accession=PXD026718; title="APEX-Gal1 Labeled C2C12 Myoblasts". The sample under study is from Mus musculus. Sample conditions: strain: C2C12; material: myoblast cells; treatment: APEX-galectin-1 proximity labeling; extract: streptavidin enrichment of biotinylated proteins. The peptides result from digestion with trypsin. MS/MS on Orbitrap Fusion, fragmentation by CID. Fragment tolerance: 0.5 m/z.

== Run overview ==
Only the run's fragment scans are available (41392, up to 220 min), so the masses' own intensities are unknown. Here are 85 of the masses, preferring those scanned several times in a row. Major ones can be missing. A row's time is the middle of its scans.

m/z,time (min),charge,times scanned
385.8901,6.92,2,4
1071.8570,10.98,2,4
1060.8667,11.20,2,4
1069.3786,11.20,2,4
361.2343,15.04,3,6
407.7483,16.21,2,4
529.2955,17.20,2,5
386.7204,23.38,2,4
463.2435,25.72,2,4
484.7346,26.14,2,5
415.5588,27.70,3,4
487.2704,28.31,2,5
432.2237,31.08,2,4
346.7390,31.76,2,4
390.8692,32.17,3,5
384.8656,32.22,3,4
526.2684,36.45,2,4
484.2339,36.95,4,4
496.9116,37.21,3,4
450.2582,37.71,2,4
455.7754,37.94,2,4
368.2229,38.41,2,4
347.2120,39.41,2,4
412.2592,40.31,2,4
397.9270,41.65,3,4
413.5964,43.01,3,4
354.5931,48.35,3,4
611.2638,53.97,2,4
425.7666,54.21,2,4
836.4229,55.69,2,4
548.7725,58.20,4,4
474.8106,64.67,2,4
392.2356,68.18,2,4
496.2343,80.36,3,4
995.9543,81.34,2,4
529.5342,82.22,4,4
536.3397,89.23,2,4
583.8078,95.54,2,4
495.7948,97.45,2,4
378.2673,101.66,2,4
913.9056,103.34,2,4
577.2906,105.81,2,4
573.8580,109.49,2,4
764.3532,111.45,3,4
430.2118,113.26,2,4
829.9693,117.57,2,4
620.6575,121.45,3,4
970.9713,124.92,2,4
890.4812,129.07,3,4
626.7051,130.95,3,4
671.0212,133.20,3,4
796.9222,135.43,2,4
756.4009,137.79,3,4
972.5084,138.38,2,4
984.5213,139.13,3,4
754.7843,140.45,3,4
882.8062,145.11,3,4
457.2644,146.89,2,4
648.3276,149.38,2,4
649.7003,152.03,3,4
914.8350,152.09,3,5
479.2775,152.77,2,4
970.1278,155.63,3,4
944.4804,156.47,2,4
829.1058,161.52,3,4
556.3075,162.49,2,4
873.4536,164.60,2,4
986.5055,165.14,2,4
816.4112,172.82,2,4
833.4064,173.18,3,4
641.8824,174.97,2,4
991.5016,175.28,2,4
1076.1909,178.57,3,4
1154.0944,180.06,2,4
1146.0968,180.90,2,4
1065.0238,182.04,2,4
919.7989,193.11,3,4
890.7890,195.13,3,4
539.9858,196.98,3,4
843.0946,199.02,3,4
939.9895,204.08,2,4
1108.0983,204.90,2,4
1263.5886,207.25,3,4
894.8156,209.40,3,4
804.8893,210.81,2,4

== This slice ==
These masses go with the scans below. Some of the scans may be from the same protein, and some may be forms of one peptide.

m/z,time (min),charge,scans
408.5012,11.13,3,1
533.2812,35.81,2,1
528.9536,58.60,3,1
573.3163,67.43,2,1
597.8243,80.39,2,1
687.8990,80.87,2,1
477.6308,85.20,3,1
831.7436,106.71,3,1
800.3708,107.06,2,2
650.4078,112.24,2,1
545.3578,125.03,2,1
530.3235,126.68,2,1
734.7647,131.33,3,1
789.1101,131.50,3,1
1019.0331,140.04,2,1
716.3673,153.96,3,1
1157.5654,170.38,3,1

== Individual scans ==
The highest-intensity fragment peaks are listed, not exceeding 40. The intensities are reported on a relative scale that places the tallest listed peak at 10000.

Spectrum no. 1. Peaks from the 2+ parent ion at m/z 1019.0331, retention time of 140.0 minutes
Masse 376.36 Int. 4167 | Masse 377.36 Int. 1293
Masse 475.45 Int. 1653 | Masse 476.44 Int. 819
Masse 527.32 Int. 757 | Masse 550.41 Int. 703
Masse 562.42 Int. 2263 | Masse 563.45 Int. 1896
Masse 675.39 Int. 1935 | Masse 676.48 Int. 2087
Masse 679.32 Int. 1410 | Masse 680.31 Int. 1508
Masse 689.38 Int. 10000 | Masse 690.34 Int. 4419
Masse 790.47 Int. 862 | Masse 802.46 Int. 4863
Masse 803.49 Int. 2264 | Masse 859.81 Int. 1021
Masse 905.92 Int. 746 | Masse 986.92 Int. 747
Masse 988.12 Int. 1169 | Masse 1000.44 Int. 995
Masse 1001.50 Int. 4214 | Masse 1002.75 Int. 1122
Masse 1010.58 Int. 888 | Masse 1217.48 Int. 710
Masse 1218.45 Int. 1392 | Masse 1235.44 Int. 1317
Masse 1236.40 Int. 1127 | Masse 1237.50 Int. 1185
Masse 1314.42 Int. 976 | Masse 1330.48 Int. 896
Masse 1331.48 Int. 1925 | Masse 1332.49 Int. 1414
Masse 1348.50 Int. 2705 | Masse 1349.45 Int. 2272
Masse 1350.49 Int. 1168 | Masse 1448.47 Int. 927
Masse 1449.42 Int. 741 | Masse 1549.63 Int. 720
Fragment ions: y7 (689.38) | y8 (802.46) | y15 (1549.63) | y17^2+ (905.92) | b11 (1235.44) | b12 (1348.50) | b11-H2O (1217.48) | b11-NH3 (1218.45) | y7 M+1 (690.34) | y8 M+1 (803.49) | b11 M+1 (1236.40) | b12 M+1 (1349.45)
Peptide call: NLFLTGNQM[Oxidation]TVLPAGAFAR
Estimated confidence: fairly high, 90%
From: Trophoblast glycoprotein (Tpbg, Q9Z0L0)

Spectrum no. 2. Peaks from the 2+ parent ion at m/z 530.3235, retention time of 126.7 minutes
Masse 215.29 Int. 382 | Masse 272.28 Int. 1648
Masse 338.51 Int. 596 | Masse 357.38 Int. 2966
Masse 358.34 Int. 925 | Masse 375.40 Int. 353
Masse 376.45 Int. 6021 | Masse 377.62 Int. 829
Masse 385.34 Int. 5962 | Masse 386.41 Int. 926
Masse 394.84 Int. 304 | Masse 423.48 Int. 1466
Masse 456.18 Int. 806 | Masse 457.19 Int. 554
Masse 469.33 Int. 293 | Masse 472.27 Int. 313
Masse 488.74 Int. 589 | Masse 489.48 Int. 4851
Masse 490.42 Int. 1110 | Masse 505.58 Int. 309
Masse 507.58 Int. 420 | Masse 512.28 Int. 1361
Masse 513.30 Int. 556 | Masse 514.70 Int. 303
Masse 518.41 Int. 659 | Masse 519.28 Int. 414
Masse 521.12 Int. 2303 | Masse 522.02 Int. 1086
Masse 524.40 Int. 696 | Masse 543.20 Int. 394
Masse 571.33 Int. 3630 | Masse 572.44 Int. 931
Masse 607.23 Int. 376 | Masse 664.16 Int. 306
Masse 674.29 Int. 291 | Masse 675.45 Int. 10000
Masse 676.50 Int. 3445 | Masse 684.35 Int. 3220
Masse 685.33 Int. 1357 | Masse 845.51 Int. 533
Fragment ions: y1 (376.45) | y2 (489.48) | y3 (675.45) | y4^2+ (394.84) | y5 (845.51) | y5^2+ (423.48) | b2 (215.29) | b3 (272.28) | b4 (385.34) | b5 (571.33) | b6 (684.35) | a4 (357.38) | y1 M+1 (377.62) | b4 M+1 (386.41) | y2 M+1 (490.42) | b5 M+1 (572.44) | y3 M+1 (676.50) | b6 M+1 (685.33)
Peptide call: DVGIWLK[TMT6plex]
Estimated confidence: high, 98%
From: LEM domain-containing protein 2 (Lemd2, Q6DVA0)

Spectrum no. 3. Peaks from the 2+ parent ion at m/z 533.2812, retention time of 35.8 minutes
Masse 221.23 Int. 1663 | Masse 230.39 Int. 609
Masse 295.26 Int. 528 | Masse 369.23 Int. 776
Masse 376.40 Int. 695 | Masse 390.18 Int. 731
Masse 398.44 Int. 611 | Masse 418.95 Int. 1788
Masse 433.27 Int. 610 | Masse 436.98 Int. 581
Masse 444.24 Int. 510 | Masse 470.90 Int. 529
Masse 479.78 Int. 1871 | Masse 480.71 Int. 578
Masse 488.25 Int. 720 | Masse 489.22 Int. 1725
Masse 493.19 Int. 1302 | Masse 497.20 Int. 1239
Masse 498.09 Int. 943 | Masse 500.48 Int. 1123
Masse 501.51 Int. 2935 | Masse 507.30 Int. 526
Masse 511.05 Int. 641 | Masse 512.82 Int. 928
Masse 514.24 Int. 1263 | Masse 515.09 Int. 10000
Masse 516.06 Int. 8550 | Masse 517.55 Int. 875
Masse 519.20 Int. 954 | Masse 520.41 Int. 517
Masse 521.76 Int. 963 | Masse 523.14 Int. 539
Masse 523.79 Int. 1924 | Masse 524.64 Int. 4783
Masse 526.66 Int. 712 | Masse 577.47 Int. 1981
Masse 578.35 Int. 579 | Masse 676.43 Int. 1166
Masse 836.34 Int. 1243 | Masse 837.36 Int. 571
Fragment ions: y1 (376.40) | y2 (433.27) | y4 (577.47) | y5 (676.43) | y6 (836.34) | y6^2+ (418.95) | b3 (390.18) | b4 (489.22) | prec-H2O^2+ (524.64) | y4 M+1 (578.35) | y6 M+1 (837.36)
Peptide call: TQC[Carbamidomethyl]VGSGK[TMT6plex]
Estimated confidence: high, 99%
From: Oncostatin-M-specific receptor subunit beta (Osmr, O70458)

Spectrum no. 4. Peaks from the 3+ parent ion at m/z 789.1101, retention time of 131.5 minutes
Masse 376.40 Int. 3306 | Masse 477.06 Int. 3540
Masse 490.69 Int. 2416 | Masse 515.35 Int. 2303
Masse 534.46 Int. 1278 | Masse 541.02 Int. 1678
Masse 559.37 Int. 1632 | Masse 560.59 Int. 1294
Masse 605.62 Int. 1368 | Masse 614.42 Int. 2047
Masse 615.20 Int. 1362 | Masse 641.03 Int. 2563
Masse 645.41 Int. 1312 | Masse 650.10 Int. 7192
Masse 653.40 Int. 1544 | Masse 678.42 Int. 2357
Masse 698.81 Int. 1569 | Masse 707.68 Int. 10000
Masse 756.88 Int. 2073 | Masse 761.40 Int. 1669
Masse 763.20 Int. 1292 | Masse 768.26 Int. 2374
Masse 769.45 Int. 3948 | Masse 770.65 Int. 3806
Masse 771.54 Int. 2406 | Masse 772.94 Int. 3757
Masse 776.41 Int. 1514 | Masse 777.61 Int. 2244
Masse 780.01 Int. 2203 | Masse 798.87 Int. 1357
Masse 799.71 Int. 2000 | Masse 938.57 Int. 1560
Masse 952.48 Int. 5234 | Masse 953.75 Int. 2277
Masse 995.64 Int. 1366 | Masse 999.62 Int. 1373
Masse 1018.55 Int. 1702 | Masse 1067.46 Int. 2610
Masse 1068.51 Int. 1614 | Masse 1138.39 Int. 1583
Fragment ions: y1 (376.40) | y3 (653.40) | y4 (768.26) | y6 (952.48) | y6^2+ (477.06) | y7 (1067.46) | y7^2+ (534.46) | y8 (1138.39) | y12^2+ (798.87) | b5 (769.45) | b8^2+ (541.02) | b9^2+ (614.42) | b10^2+ (650.10) | b11^2+ (707.68) | b13^2+ (799.71) | b15^2+ (938.57) | b10-H2O^2+ (641.03) | a3 (515.35) | b16^2+ or y16-H2O^2+ (995.64) | y7 M+1 (1068.51)
Peptide call: K[TMT6plex]QGLLPLTFADPSDYNK[TMT6plex]
Estimated confidence: fairly high, 90%
Not ruled out: [TMT6plex]-KQGLLPLTFADPSDYNK[TMT6plex] (very low, 5%)
From: Aconitate hydratase, mitochondrial (Aco2, Q99KI0)

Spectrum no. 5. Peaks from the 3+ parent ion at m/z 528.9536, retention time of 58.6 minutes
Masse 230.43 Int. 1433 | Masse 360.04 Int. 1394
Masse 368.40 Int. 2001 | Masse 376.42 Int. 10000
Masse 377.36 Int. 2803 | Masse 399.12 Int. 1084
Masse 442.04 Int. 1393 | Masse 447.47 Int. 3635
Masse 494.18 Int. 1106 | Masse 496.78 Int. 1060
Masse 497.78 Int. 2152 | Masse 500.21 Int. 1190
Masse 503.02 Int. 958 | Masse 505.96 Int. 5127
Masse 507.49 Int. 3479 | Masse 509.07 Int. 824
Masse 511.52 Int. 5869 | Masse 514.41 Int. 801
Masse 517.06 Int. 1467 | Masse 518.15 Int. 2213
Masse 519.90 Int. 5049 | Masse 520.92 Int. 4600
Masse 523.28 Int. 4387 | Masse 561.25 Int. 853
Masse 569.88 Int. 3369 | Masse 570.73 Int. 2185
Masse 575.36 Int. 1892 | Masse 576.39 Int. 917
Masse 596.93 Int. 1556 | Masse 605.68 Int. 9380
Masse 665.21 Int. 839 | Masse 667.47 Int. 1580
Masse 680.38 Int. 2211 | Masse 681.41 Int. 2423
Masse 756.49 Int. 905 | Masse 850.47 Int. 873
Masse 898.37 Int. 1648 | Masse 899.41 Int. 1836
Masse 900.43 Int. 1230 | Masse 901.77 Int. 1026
Fragment ions: y1 (376.42) | y2 (447.47) | y3 (575.36) | y4^2+ (368.40) | y5^2+ (442.04) | b2^2+ (230.43) | b5 (850.47) | b6^2+ (505.96) | b7^2+ (569.88) | b8^2+ (605.68) | prec-H2O^3+ (523.28) | y1 M+1 (377.36) | y3 M+1 (576.39)
Peptide call: K[TMT6plex]TDEFC[Carbamidomethyl]QAK[TMT6plex]
Estimated confidence: medium, 70%
Not ruled out: [TMT6plex]-KTDEFC[Carbamidomethyl]QAK[TMT6plex] (very low, 5%); another sequence or form (very low, 25%)
From: LEM domain-containing protein 2 (Lemd2, Q6DVA0), if the peptide is right

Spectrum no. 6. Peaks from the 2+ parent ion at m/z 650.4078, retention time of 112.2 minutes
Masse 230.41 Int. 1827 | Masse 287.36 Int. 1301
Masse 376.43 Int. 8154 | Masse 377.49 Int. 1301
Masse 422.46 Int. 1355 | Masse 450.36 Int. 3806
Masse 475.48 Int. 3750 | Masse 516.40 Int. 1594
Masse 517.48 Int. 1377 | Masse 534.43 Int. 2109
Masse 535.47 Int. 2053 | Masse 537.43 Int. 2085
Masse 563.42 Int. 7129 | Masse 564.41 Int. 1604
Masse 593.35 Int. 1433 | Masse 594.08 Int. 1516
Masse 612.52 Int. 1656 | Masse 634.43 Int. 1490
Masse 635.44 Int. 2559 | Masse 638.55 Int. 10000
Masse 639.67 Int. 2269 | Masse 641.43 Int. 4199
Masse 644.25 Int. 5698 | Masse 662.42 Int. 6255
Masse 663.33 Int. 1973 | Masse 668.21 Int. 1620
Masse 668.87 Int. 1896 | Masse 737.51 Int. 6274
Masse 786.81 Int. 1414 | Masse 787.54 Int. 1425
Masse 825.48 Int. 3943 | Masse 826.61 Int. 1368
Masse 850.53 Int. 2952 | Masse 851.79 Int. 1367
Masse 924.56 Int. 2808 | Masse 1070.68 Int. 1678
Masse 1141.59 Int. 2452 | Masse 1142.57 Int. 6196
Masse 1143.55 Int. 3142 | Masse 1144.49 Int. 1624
Fragment ions: y1 (376.43) | y2 (475.48) | y3 (638.55) | y4 (737.51) | y5 (850.53) | b1 (287.36) | b2 (450.36) | b3 (563.42) | b4 (662.42) | b5 (825.48) | b6 (924.56) | a2 (422.46) | a4 (634.43) | prec-H2O^2+ (641.43) | y1 M+1 (377.49) | b3 M+1 (564.41) | y3 M+1 (639.67) | b4 M+1 (663.33) | b5 M+1 (826.61)
Peptide call: [TMT6plex]-GYLVYVK[TMT6plex]
Estimated confidence: high, 99%
From: Oncostatin-M-specific receptor subunit beta (Osmr, O70458)

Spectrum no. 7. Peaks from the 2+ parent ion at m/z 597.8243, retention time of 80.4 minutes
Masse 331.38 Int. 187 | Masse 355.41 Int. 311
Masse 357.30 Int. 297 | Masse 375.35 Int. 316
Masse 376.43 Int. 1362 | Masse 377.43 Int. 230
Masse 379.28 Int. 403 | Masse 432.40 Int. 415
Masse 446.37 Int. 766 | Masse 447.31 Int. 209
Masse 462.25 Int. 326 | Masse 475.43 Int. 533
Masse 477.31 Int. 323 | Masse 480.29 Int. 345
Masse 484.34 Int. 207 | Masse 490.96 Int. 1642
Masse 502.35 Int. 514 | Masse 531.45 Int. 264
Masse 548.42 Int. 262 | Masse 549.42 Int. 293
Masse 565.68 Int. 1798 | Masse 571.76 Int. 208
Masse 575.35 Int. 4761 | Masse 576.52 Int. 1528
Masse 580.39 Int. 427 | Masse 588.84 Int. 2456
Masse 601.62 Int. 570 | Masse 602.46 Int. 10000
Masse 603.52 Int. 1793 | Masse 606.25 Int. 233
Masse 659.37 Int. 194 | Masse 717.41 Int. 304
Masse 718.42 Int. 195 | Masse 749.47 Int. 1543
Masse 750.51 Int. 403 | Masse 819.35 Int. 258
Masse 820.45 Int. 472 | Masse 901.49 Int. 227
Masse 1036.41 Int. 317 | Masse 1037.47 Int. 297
Fragment ions: y1 (376.43) | y3 (602.46) | y4 (749.47) | y5 (820.45) | y6^2+ (490.96) | b4 (446.37) | b7 (819.35) | b3-H2O (357.30) | b5-H2O (575.35) | prec-H2O^2+ (588.84) | y1 M+1 (377.43) | b4 M+1 (447.31) | b5-H2O M+1 (576.52) | y3 M+1 (603.52) | y4 M+1 (750.51)
Peptide call: LTC[Carbamidomethyl]AFPEK[TMT6plex]
Estimated confidence: high, 98%
From: Trophoblast glycoprotein (Tpbg, Q9Z0L0)

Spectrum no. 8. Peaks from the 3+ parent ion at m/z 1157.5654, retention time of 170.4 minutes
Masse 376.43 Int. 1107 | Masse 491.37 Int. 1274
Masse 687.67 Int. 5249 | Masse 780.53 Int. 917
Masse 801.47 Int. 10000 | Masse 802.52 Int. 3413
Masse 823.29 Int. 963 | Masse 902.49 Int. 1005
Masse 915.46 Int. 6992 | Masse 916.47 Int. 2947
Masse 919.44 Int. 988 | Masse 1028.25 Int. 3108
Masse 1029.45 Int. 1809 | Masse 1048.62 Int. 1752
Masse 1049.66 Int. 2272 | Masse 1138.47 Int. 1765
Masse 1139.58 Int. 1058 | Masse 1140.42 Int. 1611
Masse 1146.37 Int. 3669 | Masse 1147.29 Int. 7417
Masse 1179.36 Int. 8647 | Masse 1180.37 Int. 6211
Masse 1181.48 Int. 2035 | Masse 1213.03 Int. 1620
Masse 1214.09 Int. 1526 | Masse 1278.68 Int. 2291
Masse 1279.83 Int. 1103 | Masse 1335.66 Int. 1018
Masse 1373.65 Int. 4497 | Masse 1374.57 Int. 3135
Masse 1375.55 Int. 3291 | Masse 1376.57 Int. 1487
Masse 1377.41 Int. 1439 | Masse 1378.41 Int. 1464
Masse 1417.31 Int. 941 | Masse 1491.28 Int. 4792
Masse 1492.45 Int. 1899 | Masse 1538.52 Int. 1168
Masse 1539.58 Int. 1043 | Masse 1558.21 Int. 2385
Fragment ions: y2 (491.37) | y5 (801.47) | y6 (915.46) | y7 (1028.25) | y10 (1373.65) | y10^2+ (687.67) | y11^2+ (780.53) | y13^2+ (902.49) | y15^2+ (1048.62) | y17^2+ (1146.37) | y22^2+ (1417.31) | y25^2+ (1558.21) | b11 (1179.36) | b13 (1375.55) | b14 (1538.52) | b18^2+ (1049.66) | b22^2+ (1278.68) | b23^2+ (1335.66) | b21-H2O^2+ (1213.03) | y5 M+1 (802.52) | y6 M+1 (916.47) | b11 M+1 (1180.37) | y10 M+1 (1374.57) | b13 M+1 (1376.57) | b14 M+1 (1539.58)
Peptide call: EVQPPSSPEDIPVYEEDWPTFLNPNVDK[TMT6plex]
Estimated confidence: fairly high, 90%
From: Extracellular matrix protein 1 (Ecm1, Q61508)

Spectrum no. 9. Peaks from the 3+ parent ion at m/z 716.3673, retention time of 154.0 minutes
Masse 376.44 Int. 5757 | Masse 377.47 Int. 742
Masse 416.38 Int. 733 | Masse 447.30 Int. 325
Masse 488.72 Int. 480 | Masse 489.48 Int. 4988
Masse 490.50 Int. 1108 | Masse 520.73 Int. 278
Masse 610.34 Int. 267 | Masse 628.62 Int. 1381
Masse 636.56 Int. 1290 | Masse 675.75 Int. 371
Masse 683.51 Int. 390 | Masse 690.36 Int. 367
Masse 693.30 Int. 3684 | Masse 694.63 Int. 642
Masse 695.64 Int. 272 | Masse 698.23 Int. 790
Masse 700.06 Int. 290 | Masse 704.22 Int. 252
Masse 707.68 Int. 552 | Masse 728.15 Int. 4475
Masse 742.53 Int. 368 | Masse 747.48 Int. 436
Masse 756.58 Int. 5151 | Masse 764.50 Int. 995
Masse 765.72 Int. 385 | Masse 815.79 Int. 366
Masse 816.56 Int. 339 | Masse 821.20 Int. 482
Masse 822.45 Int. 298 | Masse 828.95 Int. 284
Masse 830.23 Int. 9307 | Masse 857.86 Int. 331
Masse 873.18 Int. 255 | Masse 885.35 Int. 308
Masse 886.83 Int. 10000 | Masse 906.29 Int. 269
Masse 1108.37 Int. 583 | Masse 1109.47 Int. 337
Fragment ions: y1 (376.44) | y2 (489.48) | y3 (636.56) | y4 (693.30) | y5 (764.50) | b1 (416.38) | b10^2+ (728.15) | b11^2+ (756.58) | b12^2+ (830.23) | b13^2+ (886.83) | b3-H2O (610.34) | b8^2+ or b3 (628.62) | y1 M+1 (377.47) | y2 M+1 (490.50)
Peptide call: [TMT6plex]-WPDYDSDFQAGFIK[TMT6plex]
Estimated confidence: high, 99%
From: Oncostatin-M-specific receptor subunit beta (Osmr, O70458)

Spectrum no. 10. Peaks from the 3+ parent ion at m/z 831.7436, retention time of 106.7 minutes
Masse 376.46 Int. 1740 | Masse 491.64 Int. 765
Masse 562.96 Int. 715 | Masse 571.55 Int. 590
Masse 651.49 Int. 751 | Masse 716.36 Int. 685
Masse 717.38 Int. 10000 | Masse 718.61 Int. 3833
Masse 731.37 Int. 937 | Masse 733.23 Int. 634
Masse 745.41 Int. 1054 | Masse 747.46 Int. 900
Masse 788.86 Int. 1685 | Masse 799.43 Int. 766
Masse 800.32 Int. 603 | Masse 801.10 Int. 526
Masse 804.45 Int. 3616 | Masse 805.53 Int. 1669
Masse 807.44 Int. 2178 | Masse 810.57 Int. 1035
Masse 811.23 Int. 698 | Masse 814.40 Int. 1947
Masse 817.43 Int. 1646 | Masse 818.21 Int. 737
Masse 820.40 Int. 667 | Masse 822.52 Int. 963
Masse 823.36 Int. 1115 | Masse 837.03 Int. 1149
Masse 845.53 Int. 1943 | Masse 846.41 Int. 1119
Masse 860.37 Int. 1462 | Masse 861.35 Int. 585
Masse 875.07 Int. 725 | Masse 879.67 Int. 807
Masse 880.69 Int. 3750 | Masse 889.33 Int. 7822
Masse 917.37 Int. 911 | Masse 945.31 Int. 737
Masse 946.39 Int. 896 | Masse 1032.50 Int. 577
Fragment ions: y4 (717.38) | y5 (804.45) | y6 (917.37) | y7 (1032.50) | y10^2+ (733.23) | y12^2+ (817.43) | y13^2+ (875.07) | b4 (745.41) | b5 (860.37) | b8^2+ (571.55) | b9^2+ (651.49) | b10^2+ (731.37) | b11^2+ (788.86) | b12^2+ (845.53) | b13^2+ (889.33) | y5 M+1 (805.53) | b5 M+1 (861.35)
Peptide call: NSWK[TMT6plex]DPALC[Carbamidomethyl]C[Carbamidomethyl]DLSPEDK[TMT6plex]
Estimated confidence: high, 99%
From: Extracellular matrix protein 1 (Ecm1, Q61508)

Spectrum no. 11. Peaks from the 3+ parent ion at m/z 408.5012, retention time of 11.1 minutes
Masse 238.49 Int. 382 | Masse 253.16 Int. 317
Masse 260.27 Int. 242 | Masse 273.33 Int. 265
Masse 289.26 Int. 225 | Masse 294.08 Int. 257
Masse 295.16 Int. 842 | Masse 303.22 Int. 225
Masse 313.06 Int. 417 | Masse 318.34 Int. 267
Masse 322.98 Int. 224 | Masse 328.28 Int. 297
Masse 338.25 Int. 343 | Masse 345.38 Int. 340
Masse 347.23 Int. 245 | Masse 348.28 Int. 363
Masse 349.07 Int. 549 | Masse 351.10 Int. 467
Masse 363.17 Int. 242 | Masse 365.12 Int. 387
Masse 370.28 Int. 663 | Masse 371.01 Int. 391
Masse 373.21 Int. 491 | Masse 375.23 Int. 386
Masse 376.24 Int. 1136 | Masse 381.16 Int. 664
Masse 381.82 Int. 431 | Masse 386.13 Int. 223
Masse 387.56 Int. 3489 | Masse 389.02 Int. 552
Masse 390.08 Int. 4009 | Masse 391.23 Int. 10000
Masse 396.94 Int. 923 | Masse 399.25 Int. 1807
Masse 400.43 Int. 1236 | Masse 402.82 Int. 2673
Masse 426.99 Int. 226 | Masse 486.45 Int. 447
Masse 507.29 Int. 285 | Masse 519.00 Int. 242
Fragment ions: y2 (338.25) | b2 (253.16) | prec-H2O^3+ (402.82)
Peptide call: DHM[Oxidation]EGYHYR
Estimated confidence: low, 40%
Not ruled out: another sequence or form (low, 60%)
From: Trophoblast glycoprotein (Tpbg, Q9Z0L0), if the peptide is right

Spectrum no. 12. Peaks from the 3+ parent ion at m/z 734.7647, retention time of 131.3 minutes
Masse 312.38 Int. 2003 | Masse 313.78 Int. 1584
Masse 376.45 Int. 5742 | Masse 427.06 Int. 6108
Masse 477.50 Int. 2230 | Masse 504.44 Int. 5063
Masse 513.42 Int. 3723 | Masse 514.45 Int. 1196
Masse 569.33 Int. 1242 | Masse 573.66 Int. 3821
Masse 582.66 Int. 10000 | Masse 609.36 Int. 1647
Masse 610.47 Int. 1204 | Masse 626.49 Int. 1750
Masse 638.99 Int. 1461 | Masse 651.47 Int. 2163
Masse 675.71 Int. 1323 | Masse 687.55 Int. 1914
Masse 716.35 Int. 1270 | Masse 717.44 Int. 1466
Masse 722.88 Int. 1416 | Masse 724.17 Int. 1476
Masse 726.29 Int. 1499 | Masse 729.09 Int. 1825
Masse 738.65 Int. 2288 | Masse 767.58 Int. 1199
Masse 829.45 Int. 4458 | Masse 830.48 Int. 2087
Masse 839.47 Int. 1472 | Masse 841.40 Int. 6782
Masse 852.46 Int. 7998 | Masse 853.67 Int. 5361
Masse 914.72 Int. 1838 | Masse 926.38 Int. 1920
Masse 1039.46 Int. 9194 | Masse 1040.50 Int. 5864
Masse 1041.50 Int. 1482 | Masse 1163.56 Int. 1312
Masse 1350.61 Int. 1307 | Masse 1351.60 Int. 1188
Fragment ions: y1 (376.45) | y2 (513.42) | y3 (626.49) | y3^2+ (313.78) | y5 (852.46) | y6^2+ (477.50) | y8 (1163.56) | y9^2+ (638.99) | y10^2+ (687.55) | b5 (829.45) | b6 (926.38) | b7 (1039.46) | b10 (1350.61) | b10^2+ (675.71) | y8^2+ or y13^3+ (582.66) | prec-H2O^3+ (729.09) | y2 M+1 (514.45) | b5 M+1 (830.48) | b7 M+1 (1040.50) | b10 M+1 (1351.60)
Peptide call: [TMT6plex]-EVLEEPLPLTPEIHK[TMT6plex]
Estimated confidence: high, 99%
From: Oncostatin-M-specific receptor subunit beta (Osmr, O70458)

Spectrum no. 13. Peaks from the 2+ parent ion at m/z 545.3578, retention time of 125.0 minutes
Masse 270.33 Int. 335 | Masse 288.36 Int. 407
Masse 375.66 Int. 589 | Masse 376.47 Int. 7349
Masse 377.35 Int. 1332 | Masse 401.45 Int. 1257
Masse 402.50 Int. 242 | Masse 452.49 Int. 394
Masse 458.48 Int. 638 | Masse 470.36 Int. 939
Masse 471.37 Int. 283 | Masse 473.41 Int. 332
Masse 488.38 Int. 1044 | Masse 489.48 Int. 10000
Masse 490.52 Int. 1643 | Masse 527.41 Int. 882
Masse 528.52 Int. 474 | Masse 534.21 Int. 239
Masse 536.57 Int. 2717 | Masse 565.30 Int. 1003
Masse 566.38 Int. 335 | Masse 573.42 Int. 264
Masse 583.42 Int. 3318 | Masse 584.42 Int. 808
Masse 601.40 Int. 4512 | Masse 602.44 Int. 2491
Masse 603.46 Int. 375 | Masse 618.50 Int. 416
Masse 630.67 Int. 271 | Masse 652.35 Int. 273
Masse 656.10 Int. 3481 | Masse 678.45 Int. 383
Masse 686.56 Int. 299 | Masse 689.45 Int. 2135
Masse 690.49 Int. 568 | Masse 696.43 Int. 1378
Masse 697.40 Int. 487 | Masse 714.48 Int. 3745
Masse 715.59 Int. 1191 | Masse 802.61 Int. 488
Fragment ions: y1 (376.47) | y2 (489.48) | y4 (689.45) | y5 (802.61) | y6^2+ (458.48) | b3 (288.36) | b4 (401.45) | b5 (488.38) | b6 (601.40) | b7 (714.48) | b3-H2O (270.33) | b5-H2O (470.36) | b6-H2O (583.42) | b7-H2O (696.43) | a6 (573.42) | a7 (686.56) | prec-H2O^2+ (536.57) | y1 M+1 (377.35) | b4 M+1 (402.50) | y2 M+1 (490.52) | b6-H2O M+1 (584.42) | y4 M+1 (690.49) | b7-H2O M+1 (697.40) | b7 M+1 (715.59)
Peptide call: SSILSLIK[TMT6plex]
Estimated confidence: high, 98%
From: Oncostatin-M-specific receptor subunit beta (Osmr, O70458) (or a close relative)

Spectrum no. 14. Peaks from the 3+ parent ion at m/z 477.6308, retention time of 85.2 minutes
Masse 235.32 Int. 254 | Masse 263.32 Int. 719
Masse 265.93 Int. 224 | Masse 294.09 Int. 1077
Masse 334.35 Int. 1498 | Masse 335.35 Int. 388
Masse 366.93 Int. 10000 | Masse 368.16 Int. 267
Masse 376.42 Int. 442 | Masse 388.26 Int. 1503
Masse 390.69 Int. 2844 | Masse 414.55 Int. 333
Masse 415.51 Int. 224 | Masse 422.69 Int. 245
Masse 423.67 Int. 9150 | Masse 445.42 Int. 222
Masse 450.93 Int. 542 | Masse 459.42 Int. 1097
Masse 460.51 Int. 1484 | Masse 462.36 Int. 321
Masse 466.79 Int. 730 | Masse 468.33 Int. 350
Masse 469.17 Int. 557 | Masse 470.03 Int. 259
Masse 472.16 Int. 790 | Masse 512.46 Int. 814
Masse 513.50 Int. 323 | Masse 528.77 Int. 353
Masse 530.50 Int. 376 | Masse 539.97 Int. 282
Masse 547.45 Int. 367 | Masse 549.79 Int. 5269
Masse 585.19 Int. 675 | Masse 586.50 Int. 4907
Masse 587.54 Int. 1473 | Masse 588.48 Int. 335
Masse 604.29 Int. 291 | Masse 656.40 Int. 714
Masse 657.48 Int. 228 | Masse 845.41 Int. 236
Fragment ions: y1 (376.42) | y3 (586.50) | y3^2+ (294.09) | y6^2+ (549.79) | y6^3+ (366.93) | y7^2+ (585.19) | y7^3+ (390.69) | b2 (263.32) | b3 (334.35) | b6^2+ (423.67) | a2 (235.32) | y3 M+1 (587.54)
Peptide call: DFAPGK[TMT6plex]PLK[TMT6plex]
Estimated confidence: fairly high, 95%
From: Aconitate hydratase, mitochondrial (Aco2, Q99KI0)

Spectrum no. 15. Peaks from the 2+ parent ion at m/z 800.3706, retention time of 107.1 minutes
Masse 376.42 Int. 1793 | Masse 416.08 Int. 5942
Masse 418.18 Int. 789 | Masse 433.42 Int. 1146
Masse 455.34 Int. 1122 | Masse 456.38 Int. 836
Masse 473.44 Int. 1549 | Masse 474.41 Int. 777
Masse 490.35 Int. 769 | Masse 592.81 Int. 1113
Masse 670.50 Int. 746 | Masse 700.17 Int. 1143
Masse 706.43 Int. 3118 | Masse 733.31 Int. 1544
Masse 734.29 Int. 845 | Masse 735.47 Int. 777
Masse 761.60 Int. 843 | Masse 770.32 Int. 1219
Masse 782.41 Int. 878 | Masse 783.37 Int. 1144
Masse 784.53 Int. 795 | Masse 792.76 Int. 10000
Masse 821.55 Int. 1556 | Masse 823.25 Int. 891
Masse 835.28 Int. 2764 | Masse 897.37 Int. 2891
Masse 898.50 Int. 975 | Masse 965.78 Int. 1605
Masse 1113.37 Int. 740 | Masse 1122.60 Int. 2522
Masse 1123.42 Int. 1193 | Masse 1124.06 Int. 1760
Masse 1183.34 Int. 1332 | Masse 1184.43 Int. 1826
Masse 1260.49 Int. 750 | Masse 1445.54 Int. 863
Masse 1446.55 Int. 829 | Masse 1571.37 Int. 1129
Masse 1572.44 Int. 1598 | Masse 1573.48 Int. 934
Fragment ions: none made
Peptide call: no reliable match

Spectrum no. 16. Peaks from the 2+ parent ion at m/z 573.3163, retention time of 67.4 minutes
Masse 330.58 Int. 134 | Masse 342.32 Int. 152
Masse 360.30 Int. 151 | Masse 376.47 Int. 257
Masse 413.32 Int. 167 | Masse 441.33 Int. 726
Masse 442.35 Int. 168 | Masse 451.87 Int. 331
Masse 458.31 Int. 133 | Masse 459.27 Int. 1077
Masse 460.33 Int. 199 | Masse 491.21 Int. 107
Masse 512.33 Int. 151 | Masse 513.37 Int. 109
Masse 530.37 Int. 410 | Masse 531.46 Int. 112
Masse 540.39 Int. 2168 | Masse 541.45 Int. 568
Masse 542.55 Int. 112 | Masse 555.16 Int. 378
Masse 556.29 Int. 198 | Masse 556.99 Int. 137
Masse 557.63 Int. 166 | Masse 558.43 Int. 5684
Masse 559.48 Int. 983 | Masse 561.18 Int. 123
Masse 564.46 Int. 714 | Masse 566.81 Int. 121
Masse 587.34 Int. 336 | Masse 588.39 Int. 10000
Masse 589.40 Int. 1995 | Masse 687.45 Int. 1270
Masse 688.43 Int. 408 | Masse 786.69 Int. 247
Fragment ions: y1 (376.47) | y3 (588.39) | y4 (687.45) | y5 (786.69) | b4 (459.27) | b5 (558.43) | b4-H2O (441.33) | b5-H2O (540.39) | a5 (530.37) | prec-H2O^2+ (564.46) | b4-H2O M+1 (442.35) | b4 M+1 (460.33) | b5-H2O M+1 (541.45) | b5 M+1 (559.48) | y3 M+1 (589.40) | y4 M+1 (688.43)
Peptide call: ETEVVPDK[TMT6plex]
Estimated confidence: high, 99%
From: Trophoblast glycoprotein (Tpbg, Q9Z0L0)

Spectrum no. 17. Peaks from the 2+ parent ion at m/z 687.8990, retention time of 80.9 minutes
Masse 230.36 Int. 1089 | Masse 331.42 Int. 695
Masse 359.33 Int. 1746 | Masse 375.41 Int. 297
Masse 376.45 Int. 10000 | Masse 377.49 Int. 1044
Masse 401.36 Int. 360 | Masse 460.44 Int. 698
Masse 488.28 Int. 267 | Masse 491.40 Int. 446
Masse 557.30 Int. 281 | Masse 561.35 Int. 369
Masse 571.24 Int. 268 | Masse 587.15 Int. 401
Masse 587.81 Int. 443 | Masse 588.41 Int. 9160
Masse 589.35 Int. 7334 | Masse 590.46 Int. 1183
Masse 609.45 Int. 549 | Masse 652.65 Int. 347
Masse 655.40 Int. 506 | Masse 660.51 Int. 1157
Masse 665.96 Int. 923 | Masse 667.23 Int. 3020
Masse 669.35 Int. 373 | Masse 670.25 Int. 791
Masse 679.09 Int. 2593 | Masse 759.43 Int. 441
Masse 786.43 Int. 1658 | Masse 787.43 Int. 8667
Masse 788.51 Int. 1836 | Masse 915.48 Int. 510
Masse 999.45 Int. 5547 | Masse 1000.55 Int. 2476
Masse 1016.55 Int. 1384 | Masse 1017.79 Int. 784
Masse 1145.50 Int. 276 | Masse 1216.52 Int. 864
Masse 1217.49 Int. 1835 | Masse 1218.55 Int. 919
Compared with scan 16, this peptide measures about 229.17 Da heavier. The peaks in common include scan 16's y1, y3 and y5. Moved by the same mass: scan 16's b5 to 787.43.
Fragment ions: y1 (376.45) | y2 (491.40) | y3 (588.41) | y5 (786.43) | y6 (915.48) | y7 (1016.55) | b1 (359.33) | b2 (460.44) | b5 (787.43) | b7 (999.45) | y4-H2O (669.35) | a1 (331.42) | a3 (561.35) | a4 (660.51) | a5 (759.43) | prec-H2O^2+ (679.09) | y1 M+1 (377.49) | b5 M+1 (788.51) | b7 M+1 (1000.55)
Peptide call: [TMT6plex]-ETEVVPDK[TMT6plex]
Estimated confidence: high, 98%
From: Trophoblast glycoprotein (Tpbg, Q9Z0L0)

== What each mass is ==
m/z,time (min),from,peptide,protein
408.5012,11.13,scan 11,DHM[Oxidation]EGYHYR (only a guess),"Tpbg, if the peptide is right"
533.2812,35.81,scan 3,TQC[Carbamidomethyl]VGSGK[TMT6plex],Osmr
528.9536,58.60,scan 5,K[TMT6plex]TDEFC[Carbamidomethyl]QAK[TMT6plex] (uncertain),"Lemd2, if the peptide is right"
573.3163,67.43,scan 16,ETEVVPDK[TMT6plex],Tpbg
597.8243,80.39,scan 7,LTC[Carbamidomethyl]AFPEK[TMT6plex],Tpbg
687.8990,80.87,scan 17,[TMT6plex]-ETEVVPDK[TMT6plex],Tpbg
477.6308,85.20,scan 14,DFAPGK[TMT6plex]PLK[TMT6plex],Aco2
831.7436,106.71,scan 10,NSWK[TMT6plex]DPALC[Carbamidomethyl]C[Carbamidomethyl]DLSPEDK[TMT6plex],Ecm1
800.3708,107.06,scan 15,no label,-
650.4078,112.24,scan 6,[TMT6plex]-GYLVYVK[TMT6plex],Osmr
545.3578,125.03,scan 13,SSILSLIK[TMT6plex],Osmr (or a close relative)
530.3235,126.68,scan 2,DVGIWLK[TMT6plex],Lemd2
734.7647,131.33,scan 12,[TMT6plex]-EVLEEPLPLTPEIHK[TMT6plex],Osmr
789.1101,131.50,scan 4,K[TMT6plex]QGLLPLTFADPSDYNK[TMT6plex] (site uncertain),Aco2
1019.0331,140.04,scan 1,NLFLTGNQM[Oxidation]TVLPAGAFAR,Tpbg
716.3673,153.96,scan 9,[TMT6plex]-WPDYDSDFQAGFIK[TMT6plex],Osmr
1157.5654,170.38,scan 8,EVQPPSSPEDIPVYEEDWPTFLNPNVDK[TMT6plex],Ecm1

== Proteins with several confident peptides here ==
- Scans 1, 7, 16 and 17: 3 peptides of Trophoblast glycoprotein (Tpbg, Q9Z0L0). These scans cover residues 95-113, 317-324 and 327-334 of its 426 residues. Scan 11 may belong here too.
- Scans 3, 6, 9, 12 and 13: 5 peptides of Oncostatin-M-specific receptor subunit beta (Osmr, O70458). These scans cover residues 24-38, 642-662, 777-784 and 814-821 of its 971 residues. 1 of the peptides could also come from a close relative.
- Scans 4 and 14: 2 peptides of Aconitate hydratase, mitochondrial (Aco2, Q99KI0). These scans cover residues 701-717 and 731-739 of its 780 residues.
- Scans 8 and 10: 2 peptides of Extracellular matrix protein 1 (Ecm1, Q61508). These scans cover residues 79-106 and 497-513 of its 559 residues.